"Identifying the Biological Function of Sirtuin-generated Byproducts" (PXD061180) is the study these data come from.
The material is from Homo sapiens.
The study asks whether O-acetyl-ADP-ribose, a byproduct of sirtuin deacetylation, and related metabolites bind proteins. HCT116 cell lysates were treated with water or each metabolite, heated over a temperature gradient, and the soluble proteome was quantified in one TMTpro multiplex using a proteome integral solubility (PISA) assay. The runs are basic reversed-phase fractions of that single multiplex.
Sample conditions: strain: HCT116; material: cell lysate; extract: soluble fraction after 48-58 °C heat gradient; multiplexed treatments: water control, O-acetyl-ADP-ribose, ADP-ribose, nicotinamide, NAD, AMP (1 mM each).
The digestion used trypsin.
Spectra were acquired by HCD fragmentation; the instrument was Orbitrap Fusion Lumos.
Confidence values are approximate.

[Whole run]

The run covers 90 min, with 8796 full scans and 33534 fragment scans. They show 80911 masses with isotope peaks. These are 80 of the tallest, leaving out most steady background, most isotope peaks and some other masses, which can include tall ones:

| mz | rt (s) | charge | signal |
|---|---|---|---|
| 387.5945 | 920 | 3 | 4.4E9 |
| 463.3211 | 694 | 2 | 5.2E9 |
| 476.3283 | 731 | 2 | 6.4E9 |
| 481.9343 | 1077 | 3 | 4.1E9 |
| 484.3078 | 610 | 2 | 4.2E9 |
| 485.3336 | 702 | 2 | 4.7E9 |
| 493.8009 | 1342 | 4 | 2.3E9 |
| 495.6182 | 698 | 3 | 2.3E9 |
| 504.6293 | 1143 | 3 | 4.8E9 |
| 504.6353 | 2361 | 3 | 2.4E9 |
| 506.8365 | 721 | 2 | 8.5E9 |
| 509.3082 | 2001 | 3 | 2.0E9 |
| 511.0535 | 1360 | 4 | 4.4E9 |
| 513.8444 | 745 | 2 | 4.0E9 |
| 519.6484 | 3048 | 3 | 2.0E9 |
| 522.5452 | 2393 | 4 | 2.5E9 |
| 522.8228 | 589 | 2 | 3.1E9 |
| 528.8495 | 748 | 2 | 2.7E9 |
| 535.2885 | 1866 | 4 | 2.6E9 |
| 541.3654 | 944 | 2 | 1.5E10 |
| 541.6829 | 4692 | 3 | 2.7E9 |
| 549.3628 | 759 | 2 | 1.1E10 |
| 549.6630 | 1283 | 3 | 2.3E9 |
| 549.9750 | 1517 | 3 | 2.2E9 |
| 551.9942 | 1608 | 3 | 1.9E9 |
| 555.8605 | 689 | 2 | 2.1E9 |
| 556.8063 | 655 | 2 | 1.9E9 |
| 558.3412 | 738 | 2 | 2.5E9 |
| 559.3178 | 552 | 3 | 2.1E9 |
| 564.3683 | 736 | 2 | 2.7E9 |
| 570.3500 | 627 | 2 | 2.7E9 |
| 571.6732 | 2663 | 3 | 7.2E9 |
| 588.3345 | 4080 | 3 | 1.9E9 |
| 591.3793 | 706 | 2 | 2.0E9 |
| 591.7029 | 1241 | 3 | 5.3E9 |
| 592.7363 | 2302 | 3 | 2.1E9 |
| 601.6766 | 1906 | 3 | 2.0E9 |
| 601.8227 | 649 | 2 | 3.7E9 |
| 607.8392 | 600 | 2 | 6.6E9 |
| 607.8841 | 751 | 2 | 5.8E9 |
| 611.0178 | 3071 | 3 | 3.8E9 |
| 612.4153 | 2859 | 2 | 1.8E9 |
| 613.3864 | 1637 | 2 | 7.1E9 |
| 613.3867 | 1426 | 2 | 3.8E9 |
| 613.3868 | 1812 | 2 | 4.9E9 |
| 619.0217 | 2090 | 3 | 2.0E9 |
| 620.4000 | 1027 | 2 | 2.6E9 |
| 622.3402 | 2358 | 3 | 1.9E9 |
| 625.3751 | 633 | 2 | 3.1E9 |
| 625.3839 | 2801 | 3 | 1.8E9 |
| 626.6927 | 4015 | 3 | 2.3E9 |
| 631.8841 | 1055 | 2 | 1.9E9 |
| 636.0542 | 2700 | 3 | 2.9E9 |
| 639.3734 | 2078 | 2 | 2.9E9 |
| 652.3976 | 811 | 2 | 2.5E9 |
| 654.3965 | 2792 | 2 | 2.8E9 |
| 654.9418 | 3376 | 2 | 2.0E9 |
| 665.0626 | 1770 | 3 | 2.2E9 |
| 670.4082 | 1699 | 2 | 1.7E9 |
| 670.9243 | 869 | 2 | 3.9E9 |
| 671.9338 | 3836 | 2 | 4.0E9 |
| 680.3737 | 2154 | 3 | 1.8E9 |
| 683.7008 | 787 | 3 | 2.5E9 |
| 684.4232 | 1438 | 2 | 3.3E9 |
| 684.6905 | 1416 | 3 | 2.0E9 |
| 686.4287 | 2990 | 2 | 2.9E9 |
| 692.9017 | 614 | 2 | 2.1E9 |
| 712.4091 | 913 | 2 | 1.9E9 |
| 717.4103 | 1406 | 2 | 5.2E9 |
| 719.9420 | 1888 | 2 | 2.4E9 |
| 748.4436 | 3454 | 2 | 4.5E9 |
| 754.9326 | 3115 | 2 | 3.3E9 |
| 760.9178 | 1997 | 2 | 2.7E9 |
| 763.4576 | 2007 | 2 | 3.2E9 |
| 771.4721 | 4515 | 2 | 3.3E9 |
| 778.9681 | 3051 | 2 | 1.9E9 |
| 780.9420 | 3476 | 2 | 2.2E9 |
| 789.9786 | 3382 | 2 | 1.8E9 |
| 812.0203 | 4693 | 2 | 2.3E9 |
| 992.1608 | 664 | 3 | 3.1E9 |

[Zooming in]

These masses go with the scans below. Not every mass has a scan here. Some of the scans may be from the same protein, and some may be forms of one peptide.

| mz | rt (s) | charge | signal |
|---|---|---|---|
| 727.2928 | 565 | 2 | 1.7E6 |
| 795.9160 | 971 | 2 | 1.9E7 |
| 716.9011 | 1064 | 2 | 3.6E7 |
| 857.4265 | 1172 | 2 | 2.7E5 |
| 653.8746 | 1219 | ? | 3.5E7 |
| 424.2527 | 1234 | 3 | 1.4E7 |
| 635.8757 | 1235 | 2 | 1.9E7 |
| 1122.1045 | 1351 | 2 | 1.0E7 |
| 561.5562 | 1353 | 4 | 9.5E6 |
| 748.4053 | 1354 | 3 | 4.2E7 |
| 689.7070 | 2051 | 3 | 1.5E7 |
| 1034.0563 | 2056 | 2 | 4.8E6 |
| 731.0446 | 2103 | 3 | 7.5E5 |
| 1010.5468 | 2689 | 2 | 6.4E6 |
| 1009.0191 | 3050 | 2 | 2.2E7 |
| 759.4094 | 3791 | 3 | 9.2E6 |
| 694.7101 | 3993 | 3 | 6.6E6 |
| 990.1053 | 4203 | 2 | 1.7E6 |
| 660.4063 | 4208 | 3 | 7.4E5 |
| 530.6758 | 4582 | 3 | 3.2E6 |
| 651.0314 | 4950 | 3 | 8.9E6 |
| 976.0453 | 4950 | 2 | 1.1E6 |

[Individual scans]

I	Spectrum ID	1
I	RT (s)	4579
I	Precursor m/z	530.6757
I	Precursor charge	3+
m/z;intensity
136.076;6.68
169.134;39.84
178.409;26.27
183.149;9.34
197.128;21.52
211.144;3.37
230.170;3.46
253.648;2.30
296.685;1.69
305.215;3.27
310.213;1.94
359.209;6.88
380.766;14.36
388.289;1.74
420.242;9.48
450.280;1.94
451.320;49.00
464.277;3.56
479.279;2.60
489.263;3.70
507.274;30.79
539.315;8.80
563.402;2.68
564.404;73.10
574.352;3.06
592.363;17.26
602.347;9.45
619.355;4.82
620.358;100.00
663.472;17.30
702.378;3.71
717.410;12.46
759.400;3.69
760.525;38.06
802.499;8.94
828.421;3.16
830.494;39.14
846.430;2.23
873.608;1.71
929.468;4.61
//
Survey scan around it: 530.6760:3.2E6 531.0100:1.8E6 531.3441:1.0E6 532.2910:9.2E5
What each peak is:
y1	451.32
y2	564.40
y3	663.47
y4	760.53
y4++	380.77
y5	873.61
b1	420.24
b2	507.27
b3	620.36
b4	717.41
b5	830.49
b2-H2O	489.26
b3-H2O	602.35
a2	479.28
a3	592.36
a5	802.50
PV-CO internal	169.13
IP-CO internal	183.15
PV internal	197.13
IP internal	211.14
LPV internal	310.21
tag ion	305.22
Ranked matches:
1. (tmtpro)-DSIPLPVIK(tmtpro)	99%

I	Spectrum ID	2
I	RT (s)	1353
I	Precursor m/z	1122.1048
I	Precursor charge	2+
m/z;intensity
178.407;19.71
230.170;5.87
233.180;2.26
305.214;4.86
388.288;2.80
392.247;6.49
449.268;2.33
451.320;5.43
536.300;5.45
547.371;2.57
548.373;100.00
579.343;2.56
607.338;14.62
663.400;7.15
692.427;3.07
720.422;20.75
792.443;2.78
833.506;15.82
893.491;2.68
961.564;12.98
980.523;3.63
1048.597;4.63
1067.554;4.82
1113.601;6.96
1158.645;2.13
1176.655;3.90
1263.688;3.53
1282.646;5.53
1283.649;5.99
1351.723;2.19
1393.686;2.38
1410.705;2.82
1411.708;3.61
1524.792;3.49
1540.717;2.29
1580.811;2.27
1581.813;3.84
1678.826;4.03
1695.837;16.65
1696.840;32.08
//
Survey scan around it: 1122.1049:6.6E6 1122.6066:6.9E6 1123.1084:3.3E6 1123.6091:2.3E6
What each peak is:
y1	451.32
y2	548.37
y3	663.40
y4	792.44
y5	893.49
y6	980.52
y7	1067.55
y9	1282.65
y10	1410.71
b1	392.25
b2	449.27
b3	536.30
b4	607.34
b5	720.42
b6	833.51
b7	961.56
b8	1048.60
b9	1176.66
b10	1263.69
b13	1580.81
b14	1695.84
y10-NH3	1393.69
b9-H2O	1158.65
a4	579.34
a5	692.43
precursor-NH3++	1113.60
tag ion	305.21
y9 13C	1283.65
y10 13C	1411.71
b13 13C	1581.81
b14 13C	1696.84
Ranked matches:
1. (tmtpro)-SGSALLQSQSSTEDPK(tmtpro)	99%

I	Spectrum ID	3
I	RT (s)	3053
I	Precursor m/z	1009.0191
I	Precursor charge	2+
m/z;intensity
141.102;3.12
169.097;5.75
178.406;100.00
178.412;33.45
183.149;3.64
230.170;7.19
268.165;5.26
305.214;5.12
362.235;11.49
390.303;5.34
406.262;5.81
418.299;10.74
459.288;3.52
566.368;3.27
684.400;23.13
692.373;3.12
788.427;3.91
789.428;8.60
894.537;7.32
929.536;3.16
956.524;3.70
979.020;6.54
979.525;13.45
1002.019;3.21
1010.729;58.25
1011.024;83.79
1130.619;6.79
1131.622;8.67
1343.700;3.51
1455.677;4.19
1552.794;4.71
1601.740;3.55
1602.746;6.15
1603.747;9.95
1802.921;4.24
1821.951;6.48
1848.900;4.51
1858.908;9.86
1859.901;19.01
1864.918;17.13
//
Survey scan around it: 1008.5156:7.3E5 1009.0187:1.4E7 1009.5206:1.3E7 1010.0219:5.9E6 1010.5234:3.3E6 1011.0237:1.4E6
What each peak is: none made
Ranked matches: unidentified

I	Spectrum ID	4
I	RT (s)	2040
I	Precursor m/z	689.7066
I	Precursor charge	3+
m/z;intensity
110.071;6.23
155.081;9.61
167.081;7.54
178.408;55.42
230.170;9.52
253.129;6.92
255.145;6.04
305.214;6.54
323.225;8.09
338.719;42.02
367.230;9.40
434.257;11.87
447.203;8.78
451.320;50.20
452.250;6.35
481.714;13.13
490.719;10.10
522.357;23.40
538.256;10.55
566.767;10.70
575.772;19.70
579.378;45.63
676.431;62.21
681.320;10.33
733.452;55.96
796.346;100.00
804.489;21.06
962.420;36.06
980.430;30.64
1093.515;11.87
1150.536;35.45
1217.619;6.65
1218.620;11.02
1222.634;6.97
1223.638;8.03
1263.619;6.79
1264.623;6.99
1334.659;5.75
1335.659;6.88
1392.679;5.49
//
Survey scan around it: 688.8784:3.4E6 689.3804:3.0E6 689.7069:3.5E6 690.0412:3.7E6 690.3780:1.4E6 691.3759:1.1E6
What each peak is:
y1	451.32
y2	522.36
y3	579.38
y4	676.43
y4++	338.72
y5	733.45
y5++	367.23
y6	804.49
b1	434.26
b3	681.32
b4	796.35
b6	980.43
b7	1093.52
b8	1150.54
b9	1263.62
b10	1334.66
b6-H2O	962.42
GP internal	155.08
tag ion	305.21
b9 13C	1264.62
b10 13C	1335.66
Ranked matches:
1. (tmtpro)-ESC(cam)DPSLGLAGPGAK(tmtpro)	99%

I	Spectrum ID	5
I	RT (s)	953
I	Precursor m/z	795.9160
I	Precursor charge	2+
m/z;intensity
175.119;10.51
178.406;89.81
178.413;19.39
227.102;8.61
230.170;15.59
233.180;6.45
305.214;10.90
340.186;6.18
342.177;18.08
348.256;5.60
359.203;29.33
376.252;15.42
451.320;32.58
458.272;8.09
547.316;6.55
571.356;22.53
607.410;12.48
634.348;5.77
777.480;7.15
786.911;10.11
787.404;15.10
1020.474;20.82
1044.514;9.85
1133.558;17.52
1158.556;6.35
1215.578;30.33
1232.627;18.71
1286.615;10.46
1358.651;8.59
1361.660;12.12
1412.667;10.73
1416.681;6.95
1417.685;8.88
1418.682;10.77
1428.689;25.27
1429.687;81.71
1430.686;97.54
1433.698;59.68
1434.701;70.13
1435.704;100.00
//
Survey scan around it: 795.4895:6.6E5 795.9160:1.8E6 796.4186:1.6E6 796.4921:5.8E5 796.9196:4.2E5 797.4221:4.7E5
What each peak is:
y1	175.12
y3	359.20
y4	458.27
y5	571.36
y9	1044.51
y10	1158.56
y11	1215.58
b1	376.25
b3	547.32
b4	634.35
b7	1020.47
b8	1133.56
b9	1232.63
y3-NH3	342.18
a1	348.26
precursor-H2O++	786.91
precursor-NH3++	787.40
PEL internal	340.19
tag ion	305.21
Ranked matches:
1. (tmtpro)-AGNSC(cam)PELVPSR	99%

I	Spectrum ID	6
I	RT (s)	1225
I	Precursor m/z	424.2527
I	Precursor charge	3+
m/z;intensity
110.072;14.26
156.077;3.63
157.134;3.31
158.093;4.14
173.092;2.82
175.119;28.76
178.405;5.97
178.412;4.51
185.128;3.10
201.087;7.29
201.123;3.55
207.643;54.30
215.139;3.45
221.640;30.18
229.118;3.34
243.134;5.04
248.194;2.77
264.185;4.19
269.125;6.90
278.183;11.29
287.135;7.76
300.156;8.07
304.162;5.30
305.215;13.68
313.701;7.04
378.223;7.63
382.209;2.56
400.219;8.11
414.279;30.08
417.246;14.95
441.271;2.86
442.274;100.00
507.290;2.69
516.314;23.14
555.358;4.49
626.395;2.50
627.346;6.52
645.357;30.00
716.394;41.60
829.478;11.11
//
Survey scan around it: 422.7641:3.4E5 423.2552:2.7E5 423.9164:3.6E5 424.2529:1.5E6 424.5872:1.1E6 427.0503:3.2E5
What each peak is:
y1	175.12
y2	304.16
y3	417.25
y4	516.31
y5	645.36
y6	716.39
y7	829.48
b1	442.27
b1++	221.64
b2	555.36
b2++	278.18
b3	626.40
b3++	313.70
b4++	378.22
y1-NH3	158.09
y2-NH3	287.14
y3-NH3	400.22
y5-H2O	627.35
a1	414.28
LA-CO internal	157.13
AE-CO internal	173.09
LA internal	185.13
AE internal	201.09
EV-CO internal	201.12
LE-CO internal	215.14
EV internal	229.12
LE internal	243.13
AEV internal	300.16
imm. H	110.07
tag ion	305.22
Ranked matches:
1. (tmtpro)-HLAEVLER	99%

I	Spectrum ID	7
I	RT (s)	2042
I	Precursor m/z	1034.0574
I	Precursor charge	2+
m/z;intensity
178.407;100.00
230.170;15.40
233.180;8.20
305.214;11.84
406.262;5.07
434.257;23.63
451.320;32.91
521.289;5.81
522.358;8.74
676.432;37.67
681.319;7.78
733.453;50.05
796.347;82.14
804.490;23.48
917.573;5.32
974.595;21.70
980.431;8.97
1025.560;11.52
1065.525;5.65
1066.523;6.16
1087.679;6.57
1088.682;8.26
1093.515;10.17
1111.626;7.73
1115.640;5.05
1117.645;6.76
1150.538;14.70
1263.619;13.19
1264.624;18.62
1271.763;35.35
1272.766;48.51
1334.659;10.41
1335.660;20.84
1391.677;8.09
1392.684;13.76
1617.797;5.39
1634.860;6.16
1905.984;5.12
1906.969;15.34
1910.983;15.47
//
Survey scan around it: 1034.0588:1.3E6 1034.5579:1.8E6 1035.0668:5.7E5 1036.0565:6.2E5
Same neutral mass as scan 4, at another charge and at about the same time. The peaks in common include scan 4's b8, b9, b10, y1, y2, y4, y5 and y6.
What each peak is:
y1	451.32
y2	522.36
y4	676.43
y5	733.45
y6	804.49
y7	917.57
y8	974.60
y9	1087.68
y11	1271.76
b1	434.26
b2	521.29
b3	681.32
b4	796.35
b6	980.43
b7	1093.52
b8	1150.54
b9	1263.62
b10	1334.66
b11	1391.68
a1	406.26
a7	1065.53
tag ion	305.21
a7 13C	1066.52
y9 13C	1088.68
b9 13C	1264.62
y11 13C	1272.77
Ranked matches:
1. (tmtpro)-ESC(cam)DPSLGLAGPGAK(tmtpro)	99%

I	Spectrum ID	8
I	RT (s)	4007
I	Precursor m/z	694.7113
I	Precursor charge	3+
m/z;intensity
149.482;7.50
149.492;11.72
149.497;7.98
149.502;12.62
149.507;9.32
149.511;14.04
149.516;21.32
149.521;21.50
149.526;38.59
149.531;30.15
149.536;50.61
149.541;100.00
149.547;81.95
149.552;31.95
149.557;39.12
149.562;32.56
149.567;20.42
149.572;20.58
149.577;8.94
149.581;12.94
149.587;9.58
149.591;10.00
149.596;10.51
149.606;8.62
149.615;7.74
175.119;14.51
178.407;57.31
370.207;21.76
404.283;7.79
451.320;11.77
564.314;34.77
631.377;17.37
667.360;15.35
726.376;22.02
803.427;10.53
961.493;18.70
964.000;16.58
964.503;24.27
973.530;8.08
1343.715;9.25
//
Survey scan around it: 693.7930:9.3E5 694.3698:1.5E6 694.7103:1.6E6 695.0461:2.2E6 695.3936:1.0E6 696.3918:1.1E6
What each peak is:
y1	175.12
y5	631.38
y7	803.43
y9	973.53
y12	1343.72
b3++	370.21
b10++	726.38
b5-NH3	964.50
Ranked matches:
1. (tmtpro)-RYDLEQGLGDLLTER	90%

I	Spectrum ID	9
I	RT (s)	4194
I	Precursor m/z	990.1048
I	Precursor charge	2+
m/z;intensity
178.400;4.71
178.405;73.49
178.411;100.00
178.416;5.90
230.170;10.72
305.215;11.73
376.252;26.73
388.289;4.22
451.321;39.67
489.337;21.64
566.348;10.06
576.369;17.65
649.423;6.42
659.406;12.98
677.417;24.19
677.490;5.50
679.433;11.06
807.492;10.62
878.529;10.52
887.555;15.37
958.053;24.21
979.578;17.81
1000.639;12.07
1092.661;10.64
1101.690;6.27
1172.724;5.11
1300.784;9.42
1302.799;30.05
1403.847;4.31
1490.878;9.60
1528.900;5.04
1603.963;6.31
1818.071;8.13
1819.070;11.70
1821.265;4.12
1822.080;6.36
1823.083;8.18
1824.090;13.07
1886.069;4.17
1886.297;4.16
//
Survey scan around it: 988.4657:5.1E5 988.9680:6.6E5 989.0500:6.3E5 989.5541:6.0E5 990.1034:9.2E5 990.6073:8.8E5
What each peak is:
y1	451.32
y2	566.35
y3	679.43
y4	807.49
y5	878.53
y6	979.58
y7	1092.66
y9	1302.80
y10	1403.85
y11	1490.88
y12	1603.96
b1	376.25
b2	489.34
b3	576.37
b4	677.42
b6	887.56
b7	1000.64
b8	1101.69
b9	1172.72
b10	1300.78
b12	1528.90
b4-H2O	659.41
a4	649.42
tag ion	305.22
Ranked matches:
1. (tmtpro)-AISTPIITAQLDK(tmtpro)	99%

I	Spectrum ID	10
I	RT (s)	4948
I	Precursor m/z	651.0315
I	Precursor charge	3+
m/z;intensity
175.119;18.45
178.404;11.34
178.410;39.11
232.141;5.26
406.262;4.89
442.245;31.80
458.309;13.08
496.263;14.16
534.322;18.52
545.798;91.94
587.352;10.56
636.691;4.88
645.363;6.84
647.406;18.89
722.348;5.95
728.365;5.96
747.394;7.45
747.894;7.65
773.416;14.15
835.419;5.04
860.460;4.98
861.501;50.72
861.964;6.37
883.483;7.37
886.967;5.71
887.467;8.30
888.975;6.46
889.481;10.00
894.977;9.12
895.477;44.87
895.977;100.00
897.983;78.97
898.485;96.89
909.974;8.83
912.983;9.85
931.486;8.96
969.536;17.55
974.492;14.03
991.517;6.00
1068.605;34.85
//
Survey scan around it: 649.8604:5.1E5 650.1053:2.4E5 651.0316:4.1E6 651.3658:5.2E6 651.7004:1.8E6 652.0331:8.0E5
What each peak is:
y1	175.12
y2	232.14
y4	458.31
y5	587.35
y7	773.42
y9	969.54
y10	1068.61
b1	406.26
b3	534.32
b4	647.41
b6	883.48
precursor-NH3+++	645.36
Ranked matches:
1. (tmtpro)-TGAIVDVPVGEELLGR with a sodium ion in place of a proton (+21.982 Da); the site is not settled	90%

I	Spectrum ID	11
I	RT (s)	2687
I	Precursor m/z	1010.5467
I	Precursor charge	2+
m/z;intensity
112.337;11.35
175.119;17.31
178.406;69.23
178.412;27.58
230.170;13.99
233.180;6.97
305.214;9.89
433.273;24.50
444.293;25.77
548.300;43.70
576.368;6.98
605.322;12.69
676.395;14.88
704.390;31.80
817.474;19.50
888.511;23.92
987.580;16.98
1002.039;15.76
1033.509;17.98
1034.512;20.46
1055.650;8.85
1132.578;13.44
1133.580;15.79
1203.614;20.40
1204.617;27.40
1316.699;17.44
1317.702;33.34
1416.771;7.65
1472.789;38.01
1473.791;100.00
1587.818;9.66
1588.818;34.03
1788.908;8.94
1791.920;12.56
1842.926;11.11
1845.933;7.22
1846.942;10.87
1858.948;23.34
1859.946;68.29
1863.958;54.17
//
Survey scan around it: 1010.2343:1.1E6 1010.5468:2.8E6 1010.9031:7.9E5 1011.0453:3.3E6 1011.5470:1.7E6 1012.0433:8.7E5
What each peak is:
y1	175.12
y4	444.29
y9	1033.51
y10	1132.58
y11	1203.61
y12	1316.70
y14	1472.79
y15	1587.82
b1	433.27
b2	548.30
b3	605.32
b4	704.39
b5	817.47
b6	888.51
b7	987.58
a4	676.40
precursor-NH3++	1002.04
tag ion	305.21
y9 13C	1034.51
y10 13C	1133.58
y11 13C	1204.62
Ranked matches:
1. (tmtpro)-QDGVLAVTC(cam)AQEGVIR	99%

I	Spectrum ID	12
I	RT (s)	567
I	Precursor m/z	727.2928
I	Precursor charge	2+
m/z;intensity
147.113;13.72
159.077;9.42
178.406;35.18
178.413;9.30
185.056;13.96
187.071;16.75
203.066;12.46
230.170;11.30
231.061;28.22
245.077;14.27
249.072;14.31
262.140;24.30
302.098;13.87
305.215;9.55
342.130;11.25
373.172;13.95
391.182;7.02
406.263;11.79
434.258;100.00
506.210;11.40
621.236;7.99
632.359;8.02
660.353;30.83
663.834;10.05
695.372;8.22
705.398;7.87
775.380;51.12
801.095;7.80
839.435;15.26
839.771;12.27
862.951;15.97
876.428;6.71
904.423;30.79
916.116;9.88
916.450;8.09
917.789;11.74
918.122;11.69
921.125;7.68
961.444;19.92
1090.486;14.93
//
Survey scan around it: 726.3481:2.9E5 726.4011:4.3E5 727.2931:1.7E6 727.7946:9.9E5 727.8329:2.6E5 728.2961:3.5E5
What each peak is:
y2	249.07
b1	434.26
b3	660.35
b4	775.38
b5	904.42
b6	961.44
b7	1090.49
y2-H2O	231.06
a1	406.26
a3	632.36
a5	876.43
EG-CO internal	159.08
EG internal	187.07
ED internal	245.08
DEG internal	302.10
PED internal	342.13
tag ion	305.22
Ranked matches:
1. (tmtpro)-EPEDEGEDDD	99%

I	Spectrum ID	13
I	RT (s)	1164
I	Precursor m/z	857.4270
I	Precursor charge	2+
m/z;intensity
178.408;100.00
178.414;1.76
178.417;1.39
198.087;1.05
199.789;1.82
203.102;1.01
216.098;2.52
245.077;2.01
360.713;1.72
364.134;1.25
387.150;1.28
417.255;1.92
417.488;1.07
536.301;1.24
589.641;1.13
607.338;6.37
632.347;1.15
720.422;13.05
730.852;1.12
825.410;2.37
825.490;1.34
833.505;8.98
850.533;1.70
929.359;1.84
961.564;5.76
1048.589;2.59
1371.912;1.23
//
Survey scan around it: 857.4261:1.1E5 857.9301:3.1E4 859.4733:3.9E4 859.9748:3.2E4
Relative to scan 2, the neutral mass is about 529.36 Da lighter. The peaks in common include scan 2's b3, b4, b5, b6, b7 and b8. Moved by the same mass: that scan's y5 to 364.13 (y3 here).
What each peak is:
y3	364.13
b3	536.30
b4	607.34
b5	720.42
b6	833.51
b7	961.56
b8	1048.59
y2-H2O	245.08
GSA-H2O internal	198.09
GSA internal	216.10
Ranked matches:
1. (tmtpro)-SGSALLQSQSSTED	99%

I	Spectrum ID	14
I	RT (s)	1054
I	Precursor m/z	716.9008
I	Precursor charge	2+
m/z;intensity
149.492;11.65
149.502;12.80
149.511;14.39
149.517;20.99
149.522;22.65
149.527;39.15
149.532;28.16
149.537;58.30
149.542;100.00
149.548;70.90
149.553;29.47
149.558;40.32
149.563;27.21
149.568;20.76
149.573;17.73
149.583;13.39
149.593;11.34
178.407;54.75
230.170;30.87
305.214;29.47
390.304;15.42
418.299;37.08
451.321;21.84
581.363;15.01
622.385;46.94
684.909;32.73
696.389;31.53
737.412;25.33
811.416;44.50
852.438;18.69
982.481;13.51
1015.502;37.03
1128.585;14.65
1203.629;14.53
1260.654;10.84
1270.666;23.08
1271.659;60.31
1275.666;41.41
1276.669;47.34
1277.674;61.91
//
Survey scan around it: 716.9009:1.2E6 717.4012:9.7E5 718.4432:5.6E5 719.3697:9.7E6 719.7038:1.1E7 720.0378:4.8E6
What each peak is:
y1	451.32
y3	622.39
y4	737.41
y5	852.44
y6	1015.50
b1	418.30
b2	581.36
b3	696.39
b4	811.42
b6	982.48
a1	390.30
tag ion	305.21
Ranked matches:
1. (tmtpro)-LYDDGNK(tmtpro)	98%

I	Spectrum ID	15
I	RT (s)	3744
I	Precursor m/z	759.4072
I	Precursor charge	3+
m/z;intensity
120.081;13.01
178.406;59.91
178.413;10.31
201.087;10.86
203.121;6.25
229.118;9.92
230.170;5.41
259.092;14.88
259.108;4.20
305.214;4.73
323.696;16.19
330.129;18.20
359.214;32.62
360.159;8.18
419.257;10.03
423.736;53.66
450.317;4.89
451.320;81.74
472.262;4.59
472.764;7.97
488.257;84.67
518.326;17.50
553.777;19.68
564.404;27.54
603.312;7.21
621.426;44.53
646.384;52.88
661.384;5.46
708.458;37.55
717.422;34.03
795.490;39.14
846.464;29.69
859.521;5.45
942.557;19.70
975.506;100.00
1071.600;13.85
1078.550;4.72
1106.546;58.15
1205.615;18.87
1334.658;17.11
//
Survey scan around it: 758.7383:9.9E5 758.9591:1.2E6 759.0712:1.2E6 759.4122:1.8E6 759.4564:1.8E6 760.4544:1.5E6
What each peak is:
y1	451.32
y2	564.40
y3	621.43
y4	708.46
y5	795.49
y6	942.56
y7	1071.60
b1	419.26
b2	518.33
b3	646.38
b4	717.42
b5	846.46
b6	975.51
b7	1106.55
b8	1205.62
b9	1334.66
a7	1078.55
AE internal	201.09
VE internal	229.12
EE internal	259.09
AEE internal	330.13
EMV internal	360.16
imm. F	120.08
tag ion	305.21
Ranked matches:
1. (tmtpro)-NVQAEEMVEFSSGLK(tmtpro)	99%

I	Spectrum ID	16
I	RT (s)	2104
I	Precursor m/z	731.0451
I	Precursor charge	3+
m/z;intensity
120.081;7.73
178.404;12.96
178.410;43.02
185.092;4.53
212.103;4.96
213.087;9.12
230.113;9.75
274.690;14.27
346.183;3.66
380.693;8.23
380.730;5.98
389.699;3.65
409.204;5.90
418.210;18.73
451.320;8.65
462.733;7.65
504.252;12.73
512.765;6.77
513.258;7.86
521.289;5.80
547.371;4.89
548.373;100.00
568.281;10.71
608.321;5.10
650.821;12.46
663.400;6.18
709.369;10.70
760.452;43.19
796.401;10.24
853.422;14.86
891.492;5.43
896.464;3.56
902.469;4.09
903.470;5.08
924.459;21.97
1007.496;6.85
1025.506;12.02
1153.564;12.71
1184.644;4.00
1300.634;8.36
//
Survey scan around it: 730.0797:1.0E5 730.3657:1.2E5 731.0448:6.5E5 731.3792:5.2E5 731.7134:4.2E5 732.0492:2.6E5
What each peak is:
y1	451.32
y2	548.37
y2++	274.69
y3	663.40
y4	760.45
y4++	380.73
y5	891.49
b2	521.29
b3	608.32
b4	709.37
b5	796.40
b6	853.42
b7	924.46
b8	1025.51
b9	1153.56
b10	1300.63
b8-H2O	1007.50
a7	896.46
PD-CO internal	185.09
TQ-H2O internal	212.10
PD internal	213.09
TQ internal	230.11
imm. F	120.08
Ranked matches:
1. (tmtpro)-SESTSGATQFMPDPK(tmtpro)	99%

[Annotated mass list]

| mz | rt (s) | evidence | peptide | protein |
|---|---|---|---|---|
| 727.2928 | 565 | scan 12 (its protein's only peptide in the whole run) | (tmtpro)-EPEDEGEDDD | ANP32A (rests on one peptide) |
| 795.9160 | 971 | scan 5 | (tmtpro)-AGNSC(cam)PELVPSR | TACC1 |
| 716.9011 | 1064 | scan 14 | (tmtpro)-LYDDGNK(tmtpro) | VASP |
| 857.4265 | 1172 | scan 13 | (tmtpro)-SGSALLQSQSSTED | RNF20 |
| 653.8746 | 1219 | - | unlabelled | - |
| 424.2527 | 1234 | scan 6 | (tmtpro)-HLAEVLER | RNF20 |
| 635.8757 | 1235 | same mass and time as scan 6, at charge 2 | (tmtpro)-HLAEVLER | RNF20 |
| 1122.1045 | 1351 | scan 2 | (tmtpro)-SGSALLQSQSSTEDPK(tmtpro) | RNF20 |
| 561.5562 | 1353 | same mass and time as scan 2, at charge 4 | (tmtpro)-SGSALLQSQSSTEDPK(tmtpro) | RNF20 |
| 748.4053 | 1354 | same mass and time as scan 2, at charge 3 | (tmtpro)-SGSALLQSQSSTEDPK(tmtpro) | RNF20 |
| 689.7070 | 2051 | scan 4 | (tmtpro)-ESC(cam)DPSLGLAGPGAK(tmtpro) | TACC1 |
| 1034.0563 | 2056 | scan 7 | (tmtpro)-ESC(cam)DPSLGLAGPGAK(tmtpro) | TACC1 |
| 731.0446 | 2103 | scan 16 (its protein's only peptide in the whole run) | (tmtpro)-SESTSGATQFMPDPK(tmtpro) | APOOL (rests on one peptide) |
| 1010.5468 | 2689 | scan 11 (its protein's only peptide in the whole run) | (tmtpro)-QDGVLAVTC(cam)AQEGVIR | ACOT8 (rests on one peptide) |
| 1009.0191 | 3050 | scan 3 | unlabelled | - |
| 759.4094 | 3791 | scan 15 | (tmtpro)-NVQAEEMVEFSSGLK(tmtpro) | ATP5F1A |
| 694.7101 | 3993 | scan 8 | (tmtpro)-RYDLEQGLGDLLTER | RNF20 |
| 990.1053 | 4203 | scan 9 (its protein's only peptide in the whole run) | (tmtpro)-AISTPIITAQLDK(tmtpro) | POLR3A (rests on one peptide) |
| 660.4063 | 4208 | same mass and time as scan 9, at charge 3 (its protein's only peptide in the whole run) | (tmtpro)-AISTPIITAQLDK(tmtpro) | POLR3A (rests on one peptide) |
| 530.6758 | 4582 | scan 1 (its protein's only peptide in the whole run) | (tmtpro)-DSIPLPVIK(tmtpro) | RALGAPB (or a close relative) (rests on one peptide) |
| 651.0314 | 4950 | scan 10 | (tmtpro)-TGAIVDVPVGEELLGR plus a sodium ion in place of a proton (+21.982 Da), site not determined | ATP5F1A |
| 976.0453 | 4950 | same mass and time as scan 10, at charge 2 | (tmtpro)-TGAIVDVPVGEELLGR with a sodium ion in place of a proton (+21.982 Da); the site is not settled | ATP5F1A |

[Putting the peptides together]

- Scans 2, 6, 8 and 13: 4 peptides of E3 ubiquitin-protein ligase BRE1A (RNF20, Q5VTR2). These scans cover residues 110-124, 291-298 and 515-530 of its 975 residues.
- Scans 4, 5 and 7: 2 peptides of Transforming acidic coiled-coil-containing protein 1 (TACC1, O75410). These scans cover residues 76-90 and 215-226 of its 805 residues.
- Scans 10 and 15: 2 peptides of ATP synthase F(1) complex subunit alpha, mitochondrial (ATP5F1A, P25705). These scans cover residues 89-103 and 134-149 of its 553 residues.